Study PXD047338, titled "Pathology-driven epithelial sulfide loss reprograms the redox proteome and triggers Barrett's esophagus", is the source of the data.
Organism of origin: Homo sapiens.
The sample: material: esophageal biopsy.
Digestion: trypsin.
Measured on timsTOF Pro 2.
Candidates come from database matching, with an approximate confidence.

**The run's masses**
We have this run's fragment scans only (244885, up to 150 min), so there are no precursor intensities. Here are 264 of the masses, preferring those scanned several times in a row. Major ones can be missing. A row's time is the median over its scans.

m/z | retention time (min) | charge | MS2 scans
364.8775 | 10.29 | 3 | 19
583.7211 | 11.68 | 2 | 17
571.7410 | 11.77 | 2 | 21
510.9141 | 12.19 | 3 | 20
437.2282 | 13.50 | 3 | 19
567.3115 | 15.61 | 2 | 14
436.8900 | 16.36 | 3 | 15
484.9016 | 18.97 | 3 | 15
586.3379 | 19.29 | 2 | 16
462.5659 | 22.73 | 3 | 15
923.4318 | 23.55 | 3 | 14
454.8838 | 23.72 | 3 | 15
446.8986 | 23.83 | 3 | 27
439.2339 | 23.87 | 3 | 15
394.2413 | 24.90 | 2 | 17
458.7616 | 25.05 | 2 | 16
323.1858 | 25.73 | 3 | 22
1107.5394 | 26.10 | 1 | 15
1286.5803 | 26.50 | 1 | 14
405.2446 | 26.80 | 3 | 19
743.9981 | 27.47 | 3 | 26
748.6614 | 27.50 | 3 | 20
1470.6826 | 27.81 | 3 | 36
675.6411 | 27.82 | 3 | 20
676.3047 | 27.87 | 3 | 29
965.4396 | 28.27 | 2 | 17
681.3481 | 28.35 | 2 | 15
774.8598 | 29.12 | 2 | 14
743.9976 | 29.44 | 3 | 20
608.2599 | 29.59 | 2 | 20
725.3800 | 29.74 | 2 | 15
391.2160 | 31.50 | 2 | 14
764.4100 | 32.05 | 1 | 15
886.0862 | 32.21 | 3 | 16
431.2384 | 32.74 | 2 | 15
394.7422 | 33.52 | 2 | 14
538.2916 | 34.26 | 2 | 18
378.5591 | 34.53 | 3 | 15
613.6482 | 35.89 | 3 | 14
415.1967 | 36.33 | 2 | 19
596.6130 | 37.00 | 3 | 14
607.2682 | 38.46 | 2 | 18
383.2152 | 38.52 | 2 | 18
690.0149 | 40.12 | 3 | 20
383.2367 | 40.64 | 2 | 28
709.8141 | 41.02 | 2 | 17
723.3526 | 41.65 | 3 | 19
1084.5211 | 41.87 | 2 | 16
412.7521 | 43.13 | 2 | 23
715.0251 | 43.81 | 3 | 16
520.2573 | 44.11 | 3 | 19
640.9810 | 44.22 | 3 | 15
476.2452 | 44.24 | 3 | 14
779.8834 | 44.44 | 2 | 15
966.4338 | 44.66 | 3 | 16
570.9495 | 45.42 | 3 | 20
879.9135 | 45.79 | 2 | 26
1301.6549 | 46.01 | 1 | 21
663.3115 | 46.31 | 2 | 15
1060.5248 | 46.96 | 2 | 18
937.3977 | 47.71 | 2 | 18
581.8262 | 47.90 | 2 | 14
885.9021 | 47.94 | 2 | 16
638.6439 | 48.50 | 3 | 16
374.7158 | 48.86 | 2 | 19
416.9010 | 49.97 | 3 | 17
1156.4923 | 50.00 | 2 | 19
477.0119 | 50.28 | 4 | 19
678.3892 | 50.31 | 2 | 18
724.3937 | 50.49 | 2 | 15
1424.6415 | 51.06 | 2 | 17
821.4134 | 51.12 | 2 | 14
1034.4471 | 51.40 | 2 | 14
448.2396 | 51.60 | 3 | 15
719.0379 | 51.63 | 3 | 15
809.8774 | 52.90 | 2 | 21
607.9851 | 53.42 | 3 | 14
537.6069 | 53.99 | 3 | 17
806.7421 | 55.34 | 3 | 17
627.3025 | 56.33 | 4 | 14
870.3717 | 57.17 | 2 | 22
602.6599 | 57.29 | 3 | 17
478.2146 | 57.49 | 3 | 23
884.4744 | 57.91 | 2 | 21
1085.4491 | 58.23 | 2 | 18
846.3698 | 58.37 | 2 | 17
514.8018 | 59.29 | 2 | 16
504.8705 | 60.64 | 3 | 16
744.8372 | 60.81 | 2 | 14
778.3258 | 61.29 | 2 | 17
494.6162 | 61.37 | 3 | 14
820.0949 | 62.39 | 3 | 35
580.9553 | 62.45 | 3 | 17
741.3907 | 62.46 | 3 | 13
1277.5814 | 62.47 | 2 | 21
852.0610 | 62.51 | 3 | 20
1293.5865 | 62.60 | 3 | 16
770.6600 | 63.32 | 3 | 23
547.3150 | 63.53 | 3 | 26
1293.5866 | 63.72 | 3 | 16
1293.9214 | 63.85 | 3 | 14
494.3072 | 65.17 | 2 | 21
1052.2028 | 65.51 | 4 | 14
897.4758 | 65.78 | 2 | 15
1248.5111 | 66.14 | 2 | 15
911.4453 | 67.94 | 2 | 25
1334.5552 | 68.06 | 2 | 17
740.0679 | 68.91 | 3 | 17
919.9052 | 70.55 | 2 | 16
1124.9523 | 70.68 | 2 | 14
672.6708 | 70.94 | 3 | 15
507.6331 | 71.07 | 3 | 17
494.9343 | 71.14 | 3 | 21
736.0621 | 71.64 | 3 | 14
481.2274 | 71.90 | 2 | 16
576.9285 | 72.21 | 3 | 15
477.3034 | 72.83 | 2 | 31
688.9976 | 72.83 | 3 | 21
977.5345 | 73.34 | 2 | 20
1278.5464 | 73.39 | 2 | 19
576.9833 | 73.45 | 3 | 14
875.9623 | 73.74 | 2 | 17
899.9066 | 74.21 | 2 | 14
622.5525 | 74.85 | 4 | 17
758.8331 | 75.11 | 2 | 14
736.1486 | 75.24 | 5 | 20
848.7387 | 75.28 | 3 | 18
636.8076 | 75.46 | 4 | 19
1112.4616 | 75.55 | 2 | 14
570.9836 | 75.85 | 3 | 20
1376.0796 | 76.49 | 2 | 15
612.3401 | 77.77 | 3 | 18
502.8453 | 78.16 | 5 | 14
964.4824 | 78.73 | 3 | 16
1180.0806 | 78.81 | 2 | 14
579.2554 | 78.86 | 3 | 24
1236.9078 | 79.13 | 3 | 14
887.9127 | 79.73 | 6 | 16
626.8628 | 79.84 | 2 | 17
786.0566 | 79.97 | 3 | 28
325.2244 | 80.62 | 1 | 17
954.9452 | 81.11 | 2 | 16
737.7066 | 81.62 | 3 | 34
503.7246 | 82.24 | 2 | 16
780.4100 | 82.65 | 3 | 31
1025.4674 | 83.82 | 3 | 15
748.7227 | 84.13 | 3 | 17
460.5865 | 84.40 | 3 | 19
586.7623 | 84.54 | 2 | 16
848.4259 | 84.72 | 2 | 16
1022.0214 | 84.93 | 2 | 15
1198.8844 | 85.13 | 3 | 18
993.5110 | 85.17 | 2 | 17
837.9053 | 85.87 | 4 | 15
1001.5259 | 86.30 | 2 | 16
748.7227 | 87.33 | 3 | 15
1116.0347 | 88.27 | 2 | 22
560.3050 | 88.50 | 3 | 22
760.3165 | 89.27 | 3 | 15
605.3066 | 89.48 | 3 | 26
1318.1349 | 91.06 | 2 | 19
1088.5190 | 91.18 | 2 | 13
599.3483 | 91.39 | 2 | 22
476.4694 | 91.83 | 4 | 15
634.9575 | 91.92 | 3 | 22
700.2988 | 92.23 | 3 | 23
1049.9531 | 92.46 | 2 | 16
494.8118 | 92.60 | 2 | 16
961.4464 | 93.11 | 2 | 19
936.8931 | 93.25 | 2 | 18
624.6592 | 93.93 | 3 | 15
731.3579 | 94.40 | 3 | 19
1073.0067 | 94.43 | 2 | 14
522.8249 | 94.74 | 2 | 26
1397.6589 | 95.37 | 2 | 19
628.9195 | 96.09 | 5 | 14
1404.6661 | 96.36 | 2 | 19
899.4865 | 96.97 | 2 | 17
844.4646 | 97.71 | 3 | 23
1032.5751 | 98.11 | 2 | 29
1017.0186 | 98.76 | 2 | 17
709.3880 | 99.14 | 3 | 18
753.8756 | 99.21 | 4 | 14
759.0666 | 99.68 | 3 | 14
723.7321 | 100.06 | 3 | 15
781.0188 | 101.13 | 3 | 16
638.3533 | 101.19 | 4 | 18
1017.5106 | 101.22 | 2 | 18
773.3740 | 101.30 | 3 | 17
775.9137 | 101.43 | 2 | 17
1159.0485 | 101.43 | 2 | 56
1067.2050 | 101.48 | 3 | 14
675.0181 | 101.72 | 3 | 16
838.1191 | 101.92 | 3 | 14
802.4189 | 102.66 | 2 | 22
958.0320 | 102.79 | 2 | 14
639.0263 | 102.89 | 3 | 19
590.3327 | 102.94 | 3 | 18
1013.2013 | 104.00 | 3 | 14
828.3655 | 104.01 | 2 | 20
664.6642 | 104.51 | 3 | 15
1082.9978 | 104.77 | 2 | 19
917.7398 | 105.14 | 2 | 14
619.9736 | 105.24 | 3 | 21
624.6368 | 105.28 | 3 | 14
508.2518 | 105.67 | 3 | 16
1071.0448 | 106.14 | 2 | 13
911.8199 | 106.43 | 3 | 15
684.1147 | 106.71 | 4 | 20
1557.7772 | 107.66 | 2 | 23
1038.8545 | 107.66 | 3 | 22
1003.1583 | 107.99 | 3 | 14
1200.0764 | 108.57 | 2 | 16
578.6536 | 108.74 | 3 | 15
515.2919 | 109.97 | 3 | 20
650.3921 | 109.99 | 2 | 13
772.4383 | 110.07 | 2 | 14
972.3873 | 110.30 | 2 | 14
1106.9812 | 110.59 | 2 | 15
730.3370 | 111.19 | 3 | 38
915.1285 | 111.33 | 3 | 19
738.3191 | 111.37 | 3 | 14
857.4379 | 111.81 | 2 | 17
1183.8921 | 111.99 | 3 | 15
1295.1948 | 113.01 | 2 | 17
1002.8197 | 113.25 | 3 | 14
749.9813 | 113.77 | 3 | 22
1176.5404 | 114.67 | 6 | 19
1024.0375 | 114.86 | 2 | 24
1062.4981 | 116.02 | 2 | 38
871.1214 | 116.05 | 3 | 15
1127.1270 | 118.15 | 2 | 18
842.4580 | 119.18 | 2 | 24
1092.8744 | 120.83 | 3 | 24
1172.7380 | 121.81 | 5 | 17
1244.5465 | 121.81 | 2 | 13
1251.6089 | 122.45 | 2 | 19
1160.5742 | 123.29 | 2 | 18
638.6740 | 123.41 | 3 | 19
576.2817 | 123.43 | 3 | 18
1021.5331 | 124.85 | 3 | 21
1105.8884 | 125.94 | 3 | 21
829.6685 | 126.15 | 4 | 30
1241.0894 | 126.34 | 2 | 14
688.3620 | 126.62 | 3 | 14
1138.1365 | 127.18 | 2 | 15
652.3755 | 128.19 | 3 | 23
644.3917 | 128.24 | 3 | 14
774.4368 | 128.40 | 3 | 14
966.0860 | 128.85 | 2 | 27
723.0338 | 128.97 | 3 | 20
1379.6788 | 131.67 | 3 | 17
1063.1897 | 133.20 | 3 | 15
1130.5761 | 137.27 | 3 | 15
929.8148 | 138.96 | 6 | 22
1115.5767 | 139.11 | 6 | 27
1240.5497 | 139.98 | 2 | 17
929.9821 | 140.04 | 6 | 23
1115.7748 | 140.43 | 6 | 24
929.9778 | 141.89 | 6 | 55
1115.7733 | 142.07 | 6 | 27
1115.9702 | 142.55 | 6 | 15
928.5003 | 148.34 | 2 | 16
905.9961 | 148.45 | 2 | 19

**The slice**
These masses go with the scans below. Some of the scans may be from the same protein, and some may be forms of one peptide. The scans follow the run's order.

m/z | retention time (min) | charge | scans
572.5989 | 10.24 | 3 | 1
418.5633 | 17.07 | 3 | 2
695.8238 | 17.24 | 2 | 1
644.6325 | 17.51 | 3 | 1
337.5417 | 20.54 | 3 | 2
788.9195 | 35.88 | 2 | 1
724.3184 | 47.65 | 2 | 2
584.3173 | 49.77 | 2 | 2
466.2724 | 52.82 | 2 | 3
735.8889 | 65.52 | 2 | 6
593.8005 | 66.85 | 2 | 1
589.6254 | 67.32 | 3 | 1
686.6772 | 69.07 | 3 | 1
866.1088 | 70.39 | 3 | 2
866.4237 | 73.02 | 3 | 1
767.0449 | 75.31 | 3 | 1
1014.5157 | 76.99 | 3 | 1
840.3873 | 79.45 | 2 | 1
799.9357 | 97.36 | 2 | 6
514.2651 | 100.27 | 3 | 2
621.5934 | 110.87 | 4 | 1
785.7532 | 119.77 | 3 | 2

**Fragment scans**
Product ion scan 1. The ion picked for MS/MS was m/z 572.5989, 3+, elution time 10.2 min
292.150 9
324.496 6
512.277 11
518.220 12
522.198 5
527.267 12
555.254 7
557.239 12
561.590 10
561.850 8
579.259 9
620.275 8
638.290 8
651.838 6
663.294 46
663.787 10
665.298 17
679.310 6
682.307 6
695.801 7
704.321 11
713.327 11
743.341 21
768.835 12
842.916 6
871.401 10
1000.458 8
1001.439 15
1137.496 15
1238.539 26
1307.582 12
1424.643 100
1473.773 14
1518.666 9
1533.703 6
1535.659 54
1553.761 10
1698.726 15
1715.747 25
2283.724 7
Labelled peaks:
mz,ion
527.267,y5
638.290,y6-H2O
663.294,y12 2+
665.298,b12-H2O 2+
704.321,y13-NH3 2+
743.341,y7
871.401,y8
1000.458,y9
1137.496,y10
1238.539,y11
1307.582,y12-H2O
1424.643,y13
1535.659,y14-NH3
Plausible peptides:
1. YQVSTHEQSESAHGR [0.99]

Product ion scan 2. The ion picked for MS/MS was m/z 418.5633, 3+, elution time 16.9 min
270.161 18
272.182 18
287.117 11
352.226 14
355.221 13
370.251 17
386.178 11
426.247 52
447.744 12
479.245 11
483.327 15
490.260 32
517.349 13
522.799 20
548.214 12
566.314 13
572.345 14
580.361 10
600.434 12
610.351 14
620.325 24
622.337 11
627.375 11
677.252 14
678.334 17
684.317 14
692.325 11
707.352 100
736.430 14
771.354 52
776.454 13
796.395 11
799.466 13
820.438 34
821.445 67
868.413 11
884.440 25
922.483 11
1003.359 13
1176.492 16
Labelled peaks:
mz,ion
370.251,b3
386.178,y7 2+
426.247,y4-CH4SO
483.327,b4
610.351,b6-NH3
620.325,y6-CH4SO
627.375,b6
684.317,y6
707.352,y7-CH4SO
771.354,y7
820.438,y8-CH4SO
884.440,y8
Plausible peptides:
1. KLQLSGHAM(+15.99)PR [0.90]

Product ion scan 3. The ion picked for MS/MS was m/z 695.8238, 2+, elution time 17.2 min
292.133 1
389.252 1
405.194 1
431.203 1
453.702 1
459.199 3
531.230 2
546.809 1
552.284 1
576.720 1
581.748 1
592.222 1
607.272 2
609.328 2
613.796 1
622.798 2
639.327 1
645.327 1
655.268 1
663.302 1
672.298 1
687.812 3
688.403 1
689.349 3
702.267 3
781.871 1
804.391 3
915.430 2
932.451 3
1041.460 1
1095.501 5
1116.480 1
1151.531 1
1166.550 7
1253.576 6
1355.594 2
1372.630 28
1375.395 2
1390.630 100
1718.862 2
Labelled peaks:
mz,ion
389.252,y3
689.349,y6
1095.501,y9
1166.550,y10
1253.576,y11
1390.630,precursor
Plausible peptides:
1. HSAS(+27.99)QYGQDTIR [0.35]
2. anything else [0.65]

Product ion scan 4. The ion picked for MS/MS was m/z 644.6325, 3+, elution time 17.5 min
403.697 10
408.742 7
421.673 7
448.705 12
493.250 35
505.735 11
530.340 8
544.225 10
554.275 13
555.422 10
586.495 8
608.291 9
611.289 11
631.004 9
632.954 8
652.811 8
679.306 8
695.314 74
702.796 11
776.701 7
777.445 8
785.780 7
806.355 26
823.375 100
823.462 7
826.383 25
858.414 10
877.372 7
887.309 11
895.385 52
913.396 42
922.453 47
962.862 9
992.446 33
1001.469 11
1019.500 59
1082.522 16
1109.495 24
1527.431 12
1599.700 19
Labelled peaks:
mz,ion
505.735,b10 2+
608.291,y6
611.289,b6
652.811,y13-NH3 2+
695.314,y7
806.355,y8-NH3
823.375,y8
826.383,b8
858.414,y17 2+
895.385,b9-H2O
913.396,b9
922.453,y9
992.446,b10-H2O
1019.500,y10
Plausible peptides:
1. DTASHVQSSPVQSDSSTAK [0.90]

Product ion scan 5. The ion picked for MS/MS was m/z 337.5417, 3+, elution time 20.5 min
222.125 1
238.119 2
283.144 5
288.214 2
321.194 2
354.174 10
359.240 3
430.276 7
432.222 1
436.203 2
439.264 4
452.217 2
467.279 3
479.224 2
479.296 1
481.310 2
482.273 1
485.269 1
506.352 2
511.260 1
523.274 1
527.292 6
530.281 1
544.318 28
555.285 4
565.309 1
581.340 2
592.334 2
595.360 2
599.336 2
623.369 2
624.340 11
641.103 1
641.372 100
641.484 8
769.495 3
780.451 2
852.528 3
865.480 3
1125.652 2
Labelled peaks:
mz,ion
354.174,int(PNAA)
359.240,y3
430.276,y4
527.292,y5-NH3
544.318,y5
581.340,b5
624.340,y6-NH3
641.372,y6
Plausible peptides:
1. LQKPNAAIR [0.99]

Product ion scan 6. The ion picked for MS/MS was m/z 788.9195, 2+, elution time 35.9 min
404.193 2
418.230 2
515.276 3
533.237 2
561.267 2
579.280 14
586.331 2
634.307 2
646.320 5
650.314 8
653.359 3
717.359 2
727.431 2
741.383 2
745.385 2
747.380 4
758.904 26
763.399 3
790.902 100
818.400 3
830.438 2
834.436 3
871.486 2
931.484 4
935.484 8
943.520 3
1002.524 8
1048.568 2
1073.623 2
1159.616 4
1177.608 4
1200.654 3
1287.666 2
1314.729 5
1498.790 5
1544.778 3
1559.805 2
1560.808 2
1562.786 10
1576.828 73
Labelled peaks:
mz,ion
404.193,b3
533.237,b4
646.320,b5
747.380,b6
818.400,b7
931.484,b8
1002.524,b9
1576.828,precursor
Plausible peptides:
1. M(+15.99)QKEITALAPSIMK [0.90]

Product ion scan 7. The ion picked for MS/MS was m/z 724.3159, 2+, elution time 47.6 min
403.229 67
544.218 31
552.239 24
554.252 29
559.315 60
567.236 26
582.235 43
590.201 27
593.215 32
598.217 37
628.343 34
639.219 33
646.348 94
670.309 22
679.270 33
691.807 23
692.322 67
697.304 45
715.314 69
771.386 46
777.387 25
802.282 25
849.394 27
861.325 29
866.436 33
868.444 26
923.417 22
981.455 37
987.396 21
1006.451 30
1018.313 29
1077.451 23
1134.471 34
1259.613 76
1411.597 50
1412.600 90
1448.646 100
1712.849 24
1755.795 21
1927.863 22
Labelled peaks:
mz,ion
403.229,y3
559.315,y5
628.343,y6-H2O
639.219,b6
646.348,y6
715.314,precursor-H2O 2+
802.282,b7
849.394,y8-NH3
866.436,y8
981.455,y9
1134.471,y10
Plausible peptides:
1. ELAEDGYSGVEVR and an aluminium ion in place of three protons (+23.958 Da), position not fixed by the fragments [0.90]

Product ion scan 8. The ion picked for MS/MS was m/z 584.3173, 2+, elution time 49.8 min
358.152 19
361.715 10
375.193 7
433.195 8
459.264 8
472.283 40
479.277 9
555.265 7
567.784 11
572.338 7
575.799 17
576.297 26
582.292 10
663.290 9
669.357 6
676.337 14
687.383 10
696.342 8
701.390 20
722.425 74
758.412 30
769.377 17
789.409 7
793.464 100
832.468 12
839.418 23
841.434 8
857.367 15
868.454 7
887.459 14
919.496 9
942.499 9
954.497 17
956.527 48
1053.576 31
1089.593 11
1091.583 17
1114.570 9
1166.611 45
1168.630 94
Labelled peaks:
mz,ion
361.715,y6 2+
472.283,y4
575.799,precursor-NH3 2+
696.342,b6
722.425,y6
793.464,y7
956.527,y8
1053.576,y9
Plausible peptides:
1. NPYAHISIPR [0.99]

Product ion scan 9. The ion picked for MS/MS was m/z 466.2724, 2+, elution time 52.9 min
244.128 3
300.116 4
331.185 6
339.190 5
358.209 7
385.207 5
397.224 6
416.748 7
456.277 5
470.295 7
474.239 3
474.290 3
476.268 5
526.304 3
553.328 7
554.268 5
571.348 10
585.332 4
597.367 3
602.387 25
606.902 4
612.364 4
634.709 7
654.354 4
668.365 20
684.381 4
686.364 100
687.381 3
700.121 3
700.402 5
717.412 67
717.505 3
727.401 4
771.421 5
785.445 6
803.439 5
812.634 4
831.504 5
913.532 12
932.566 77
Labelled peaks: none
Plausible peptides: not identified

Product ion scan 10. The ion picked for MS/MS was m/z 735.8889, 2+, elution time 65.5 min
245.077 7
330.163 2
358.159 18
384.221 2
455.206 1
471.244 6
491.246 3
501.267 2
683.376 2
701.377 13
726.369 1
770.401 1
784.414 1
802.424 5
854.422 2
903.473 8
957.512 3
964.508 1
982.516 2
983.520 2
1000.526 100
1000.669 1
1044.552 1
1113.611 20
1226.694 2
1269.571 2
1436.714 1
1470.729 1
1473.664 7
Labelled peaks:
mz,ion
245.077,b2
330.163,a3
358.159,b3
471.244,b4
491.246,y4
683.376,y6-H2O
701.377,y6
770.401,b7
784.414,y7-H2O
802.424,y7
903.473,y8
982.516,y9-H2O
983.520,y9-H2O iso1
1000.526,y9
1113.611,y10
1226.694,y11
Plausible peptides:
1. DEILPTTPISEQK [0.99]

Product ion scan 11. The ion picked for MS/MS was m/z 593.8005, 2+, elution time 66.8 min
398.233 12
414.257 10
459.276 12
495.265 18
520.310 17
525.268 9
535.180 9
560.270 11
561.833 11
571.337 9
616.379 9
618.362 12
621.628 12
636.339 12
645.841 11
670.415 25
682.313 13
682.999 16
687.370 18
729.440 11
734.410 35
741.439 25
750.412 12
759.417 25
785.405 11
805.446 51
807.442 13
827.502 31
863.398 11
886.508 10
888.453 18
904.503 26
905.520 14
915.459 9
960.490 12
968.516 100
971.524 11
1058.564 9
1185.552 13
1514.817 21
Labelled peaks:
mz,ion
520.310,y4
670.415,y6-CH4SO
734.410,y6
805.446,y7
863.398,b8-CH4SO
968.516,y8
Plausible peptides:
1. AM(+15.99)YAVDLM(+15.99)LK [0.90]

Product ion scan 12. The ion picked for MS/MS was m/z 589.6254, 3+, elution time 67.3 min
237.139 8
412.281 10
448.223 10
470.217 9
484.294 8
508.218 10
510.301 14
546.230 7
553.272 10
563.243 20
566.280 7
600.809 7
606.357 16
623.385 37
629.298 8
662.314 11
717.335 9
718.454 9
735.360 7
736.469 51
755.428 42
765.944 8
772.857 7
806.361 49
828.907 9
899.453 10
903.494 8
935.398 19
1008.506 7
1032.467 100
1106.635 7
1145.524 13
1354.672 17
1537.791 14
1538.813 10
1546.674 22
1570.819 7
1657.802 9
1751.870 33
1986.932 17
Labelled peaks:
mz,ion
510.301,y4
563.243,y9-H2O 2+
629.298,b10 2+
Plausible peptides:
1. KPLVWEEDMELYSK [0.25]
2. anything else [0.75]
Probable co-eluting peptide: GKIPNLLPEGSVDGDTR (3+, m/z 589.98): b6 623.385, y6 662.314, b7 736.469, y8 806.361

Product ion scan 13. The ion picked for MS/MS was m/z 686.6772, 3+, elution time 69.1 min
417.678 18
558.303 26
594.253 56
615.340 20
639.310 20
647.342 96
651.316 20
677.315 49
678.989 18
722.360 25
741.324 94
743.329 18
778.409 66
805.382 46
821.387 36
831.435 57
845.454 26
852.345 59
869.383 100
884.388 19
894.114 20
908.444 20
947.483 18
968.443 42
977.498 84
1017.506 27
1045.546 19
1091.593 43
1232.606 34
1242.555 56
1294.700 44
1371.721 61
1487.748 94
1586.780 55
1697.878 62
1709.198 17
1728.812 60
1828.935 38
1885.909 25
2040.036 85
Labelled peaks:
mz,ion
594.253,y5
615.340,b6
722.360,y12 2+
741.324,y6
778.409,b7
805.382,y7-CH4SO
831.435,b8-H2O
852.345,y7-NH3
869.383,y7
968.443,y8
977.498,b9
Plausible peptides:
1. KVTQSAYAQIVQFGM(+15.99)NEK [0.90]

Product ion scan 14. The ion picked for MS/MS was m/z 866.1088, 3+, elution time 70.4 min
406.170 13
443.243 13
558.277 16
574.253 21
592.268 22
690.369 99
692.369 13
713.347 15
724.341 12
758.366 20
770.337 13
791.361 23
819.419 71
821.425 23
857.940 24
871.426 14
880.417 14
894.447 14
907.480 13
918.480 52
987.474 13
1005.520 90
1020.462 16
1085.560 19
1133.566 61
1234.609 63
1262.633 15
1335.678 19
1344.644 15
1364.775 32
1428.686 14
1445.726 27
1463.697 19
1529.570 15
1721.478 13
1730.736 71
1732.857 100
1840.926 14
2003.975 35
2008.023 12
Labelled peaks:
mz,ion
406.170,b4
558.277,y12-H2O 2+
574.253,b6-H2O
592.268,b6
690.369,y8
791.361,b8
819.419,y9
894.447,y18-H2O 2+
918.480,y10
1005.520,y11
1020.462,b10
1133.566,b11
1234.609,y13
1335.678,y14
1344.644,b13-H2O
1445.726,b14-H2O
1463.697,b14
Plausible peptides:
1. NGFSSVQATQLQTTQSVEGATGSAVK [0.90]

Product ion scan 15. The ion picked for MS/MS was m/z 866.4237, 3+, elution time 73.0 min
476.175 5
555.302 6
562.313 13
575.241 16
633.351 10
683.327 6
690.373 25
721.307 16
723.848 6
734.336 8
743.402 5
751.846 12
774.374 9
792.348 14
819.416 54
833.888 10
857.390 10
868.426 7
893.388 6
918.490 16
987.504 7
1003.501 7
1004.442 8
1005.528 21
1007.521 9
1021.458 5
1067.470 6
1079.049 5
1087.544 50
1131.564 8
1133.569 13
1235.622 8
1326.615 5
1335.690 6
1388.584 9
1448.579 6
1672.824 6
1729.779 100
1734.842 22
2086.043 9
Relative to scan 14, the neutral mass is about 0.94 Da heavier. The peaks in common include that scan's y8, y9, y10, y11 and y14.
Labelled peaks:
mz,ion
476.175,b5-H2O
562.313,y6
575.241,b6-H2O
633.351,y7
690.373,y8
721.307,b7
723.848,y15-NH3 2+
792.348,b8
819.416,y9
893.388,b9
918.490,y10
987.504,y11-H2O
1004.442,b10-NH3
1005.528,y11
1021.458,b10
1087.544,y22-NH3 2+
1133.569,y12
1335.690,y14
2086.043,y21-H2O
Plausible peptides:
1. N(+0.98)GFSSVQATQLQTTQSVEGATGSAVK [0.85]
2. NGFSSVQ(+0.98)ATQLQTTQSVEGATGSAVK [0.05]
Localization is not certain.

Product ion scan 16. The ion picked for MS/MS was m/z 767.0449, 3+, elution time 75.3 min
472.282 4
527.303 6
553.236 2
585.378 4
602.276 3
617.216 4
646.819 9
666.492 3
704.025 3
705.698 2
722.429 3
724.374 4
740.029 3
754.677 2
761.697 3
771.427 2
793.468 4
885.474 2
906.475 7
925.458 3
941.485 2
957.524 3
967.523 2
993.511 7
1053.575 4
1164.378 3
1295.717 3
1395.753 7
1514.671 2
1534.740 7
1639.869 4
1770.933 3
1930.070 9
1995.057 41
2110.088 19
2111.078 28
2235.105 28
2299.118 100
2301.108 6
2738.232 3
Relative to scan 8, this peptide measures about 1131.49 Da heavier. Recurring here: scan 8's y4, y6, y7 and y9.
Labelled peaks:
mz,ion
472.282,y4
527.303,y9 2+
585.378,y5
722.429,y6
793.468,y7
885.474,y15 2+
1053.575,y9
1295.717,y11
1995.057,y17
2110.088,y18
2111.078,y18 iso1
2299.118,precursor
Plausible peptides:
1. (+42.01)-M(+15.99)DPQEM(+15.99)VVKNPYAHISIPR [0.99]

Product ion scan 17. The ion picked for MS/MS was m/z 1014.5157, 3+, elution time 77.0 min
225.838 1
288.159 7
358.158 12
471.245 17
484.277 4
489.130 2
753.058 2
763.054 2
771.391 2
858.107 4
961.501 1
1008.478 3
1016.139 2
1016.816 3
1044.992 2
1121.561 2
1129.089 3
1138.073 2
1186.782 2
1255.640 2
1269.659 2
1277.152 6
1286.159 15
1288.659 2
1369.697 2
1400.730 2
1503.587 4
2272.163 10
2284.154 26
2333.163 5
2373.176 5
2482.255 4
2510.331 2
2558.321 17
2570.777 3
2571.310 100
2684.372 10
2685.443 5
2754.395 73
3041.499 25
Compared with scan 10, the neutral mass is about 1570.76 Da heavier. Recurring here: scan 10's b3 and b4. Shifted by that mass: scan 10's y6 to 2272.163 (y22 here), y9 to 2571.310 (y25 here), y10 to 2684.372 (y26 here).
Labelled peaks:
mz,ion
288.159,y3
358.158,b3
471.245,b4
484.277,y5
1121.561,y11
1277.152,y25-H2O 2+
1286.159,y25 2+
2272.163,y22
2333.163,b22
2571.310,y25
2684.372,y26
2754.395,b26
Plausible peptides:
1. DEILPTTPISEQKGGKPEPPAM(+15.99)PQPVPTA [0.90]

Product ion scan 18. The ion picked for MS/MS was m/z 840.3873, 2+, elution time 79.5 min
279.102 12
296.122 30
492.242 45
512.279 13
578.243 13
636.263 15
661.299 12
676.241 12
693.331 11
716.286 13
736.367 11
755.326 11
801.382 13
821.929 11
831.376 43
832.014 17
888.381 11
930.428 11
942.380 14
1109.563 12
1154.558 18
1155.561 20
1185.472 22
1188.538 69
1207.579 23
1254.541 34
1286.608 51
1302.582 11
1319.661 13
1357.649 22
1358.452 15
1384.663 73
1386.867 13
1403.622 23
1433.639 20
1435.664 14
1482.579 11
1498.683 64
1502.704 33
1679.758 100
Labelled peaks:
mz,ion
279.102,y2-NH3
296.122,y2
492.242,y4
661.299,b6-H2O
831.376,precursor-H2O 2+
888.381,y8
1188.538,b11
1384.663,b13
1433.639,y13
1498.683,b14
1679.758,precursor
Plausible peptides:
1. FVDGLM(+15.99)IHSGDPVNY [0.75]
2. anything else [0.25]

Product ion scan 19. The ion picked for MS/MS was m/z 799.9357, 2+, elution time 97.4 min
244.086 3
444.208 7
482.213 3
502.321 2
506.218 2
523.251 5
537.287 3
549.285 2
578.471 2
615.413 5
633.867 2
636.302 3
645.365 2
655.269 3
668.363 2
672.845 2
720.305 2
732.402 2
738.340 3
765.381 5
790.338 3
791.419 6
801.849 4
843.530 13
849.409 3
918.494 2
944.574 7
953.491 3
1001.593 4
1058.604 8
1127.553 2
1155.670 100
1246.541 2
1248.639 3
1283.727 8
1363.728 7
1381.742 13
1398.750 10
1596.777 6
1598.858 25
Labelled peaks:
mz,ion
444.208,b4
523.251,b5-H2O
615.413,y5
738.340,b8-H2O
791.419,precursor-NH3 2+
843.530,y7
944.574,y8
1001.593,y9
1058.604,y10
1155.670,y11
1283.727,y12
1381.742,y13-NH3
1398.750,y13
Plausible peptides:
1. SLDQPGGTLDLTLIR [0.99]

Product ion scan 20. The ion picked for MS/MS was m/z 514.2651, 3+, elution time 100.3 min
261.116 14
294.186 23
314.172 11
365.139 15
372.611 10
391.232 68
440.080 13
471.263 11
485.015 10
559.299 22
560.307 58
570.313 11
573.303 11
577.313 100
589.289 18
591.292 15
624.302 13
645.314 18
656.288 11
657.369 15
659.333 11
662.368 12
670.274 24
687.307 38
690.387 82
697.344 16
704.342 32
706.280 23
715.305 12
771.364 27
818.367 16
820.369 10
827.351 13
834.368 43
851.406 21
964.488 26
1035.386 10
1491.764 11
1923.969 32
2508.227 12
Labelled peaks:
mz,ion
294.186,y2
391.232,y3
559.299,y4-H2O
577.313,y4
624.302,b10 2+
687.307,b6-NH3
690.387,y5
704.342,b6
834.368,b7-NH3
851.406,b7
964.488,b8
Plausible peptides:
1. FKEANNFLWPFK [0.90]

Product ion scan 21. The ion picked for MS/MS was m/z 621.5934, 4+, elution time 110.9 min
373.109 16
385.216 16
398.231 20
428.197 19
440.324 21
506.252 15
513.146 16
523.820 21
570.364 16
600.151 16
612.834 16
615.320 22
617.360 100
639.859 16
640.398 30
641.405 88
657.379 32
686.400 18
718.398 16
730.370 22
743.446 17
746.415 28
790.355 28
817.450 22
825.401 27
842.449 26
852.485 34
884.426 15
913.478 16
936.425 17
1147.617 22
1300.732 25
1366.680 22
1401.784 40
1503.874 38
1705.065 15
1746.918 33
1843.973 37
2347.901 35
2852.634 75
Labelled peaks:
mz,ion
440.324,b4
615.320,y16 3+
617.360,y5
639.859,b12-H2O 2+
640.398,b6
746.415,y6
817.450,y7
852.485,b8
913.478,y16-H2O 2+
1300.732,y11
1401.784,y12
1746.918,y15
1843.973,y16
Plausible peptides:
1. KVVLEAPDETTLKELAETLQQK [0.90]

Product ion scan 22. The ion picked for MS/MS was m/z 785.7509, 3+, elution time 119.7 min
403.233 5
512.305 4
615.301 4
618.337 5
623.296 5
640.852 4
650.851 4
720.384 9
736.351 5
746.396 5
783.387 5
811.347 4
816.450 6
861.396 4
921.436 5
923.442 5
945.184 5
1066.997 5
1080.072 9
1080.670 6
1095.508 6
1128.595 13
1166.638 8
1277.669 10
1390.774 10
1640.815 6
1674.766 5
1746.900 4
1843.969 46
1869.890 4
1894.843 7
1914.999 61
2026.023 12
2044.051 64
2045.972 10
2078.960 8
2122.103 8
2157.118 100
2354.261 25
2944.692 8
Labelled peaks:
mz,ion
403.233,y3
512.305,b5
746.396,y6
816.450,y14 2+
1128.595,y20 2+
1746.900,y15
1843.969,y16
1914.999,y17
2026.023,y18-H2O
2044.051,y18
2157.118,y19
Plausible peptides:
1. VVLEAPDETTLKELAETLQQK [0.90]

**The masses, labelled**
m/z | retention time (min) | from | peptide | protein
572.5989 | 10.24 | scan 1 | YQVSTHEQSESAHGR | FLG, a contaminant
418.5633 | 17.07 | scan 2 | KLQLSGHAM(+15.99)PR | STIM1
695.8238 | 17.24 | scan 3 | HSAS(+27.99)QYGQDTIR (only a guess) | FLG, a contaminant, if the peptide is right
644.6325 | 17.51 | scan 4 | DTASHVQSSPVQSDSSTAK | FLG, a contaminant
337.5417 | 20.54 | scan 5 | LQKPNAAIR | ST13 (or a close relative)
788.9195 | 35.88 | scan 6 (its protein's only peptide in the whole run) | M(+15.99)QKEITALAPSIMK | POTEKP (rests on one peptide)
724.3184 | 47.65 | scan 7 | ELAEDGYSGVEVR and an aluminium ion in place of three protons (+23.958 Da), position not fixed by the fragments | RPS3
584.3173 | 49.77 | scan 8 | NPYAHISIPR | CYSRT1
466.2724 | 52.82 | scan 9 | unknown | -
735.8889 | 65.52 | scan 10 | DEILPTTPISEQK | RPS3
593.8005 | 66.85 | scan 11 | AM(+15.99)YAVDLM(+15.99)LK | TTLL12
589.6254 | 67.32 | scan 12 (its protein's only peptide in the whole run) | KPLVWEEDMELYSK (only a guess) | CATIP, if the peptide is right (rests on one peptide)
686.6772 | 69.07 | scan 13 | KVTQSAYAQIVQFGM(+15.99)NEK | AFG3L2
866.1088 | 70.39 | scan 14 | NGFSSVQATQLQTTQSVEGATGSAVK | UBAP2L
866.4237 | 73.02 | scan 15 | N(+0.98)GFSSVQATQLQTTQSVEGATGSAVK (site uncertain) | UBAP2L
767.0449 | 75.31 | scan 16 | (+42.01)-M(+15.99)DPQEM(+15.99)VVKNPYAHISIPR | CYSRT1
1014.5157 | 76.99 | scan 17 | DEILPTTPISEQKGGKPEPPAM(+15.99)PQPVPTA | RPS3
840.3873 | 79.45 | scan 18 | FVDGLM(+15.99)IHSGDPVNY (uncertain) | RPS3, if the peptide is right
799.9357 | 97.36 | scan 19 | SLDQPGGTLDLTLIR | TRIM28
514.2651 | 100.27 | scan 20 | FKEANNFLWPFK | RPL7
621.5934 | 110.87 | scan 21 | KVVLEAPDETTLKELAETLQQK | PTRHD1
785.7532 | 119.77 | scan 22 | VVLEAPDETTLKELAETLQQK | PTRHD1

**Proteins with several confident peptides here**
- Scans 1 and 4: 2 peptides of Filaggrin (FLG, P20930), a common contaminant. These scans cover residues 1119-1133 and 3908-3926 of its 4061 residues. Scan 3 may belong here too.
- Scans 7, 10 and 17: 3 peptides of Small ribosomal subunit protein uS3 (RPS3, P23396). These scans cover residues 28-40 and 215-243 of its 243 residues. Scan 18 may belong here too.
- Scans 8 and 16: 2 peptides of Cysteine-rich tail protein 1 (CYSRT1, A8MQ03). These scans cover residues 1-19 of its 144 residues.
- Scans 21 and 22: 2 peptides of Putative peptidyl-tRNA hydrolase PTRHD1 (PTRHD1, Q6GMV3). These scans cover residues 80-101 of its 140 residues.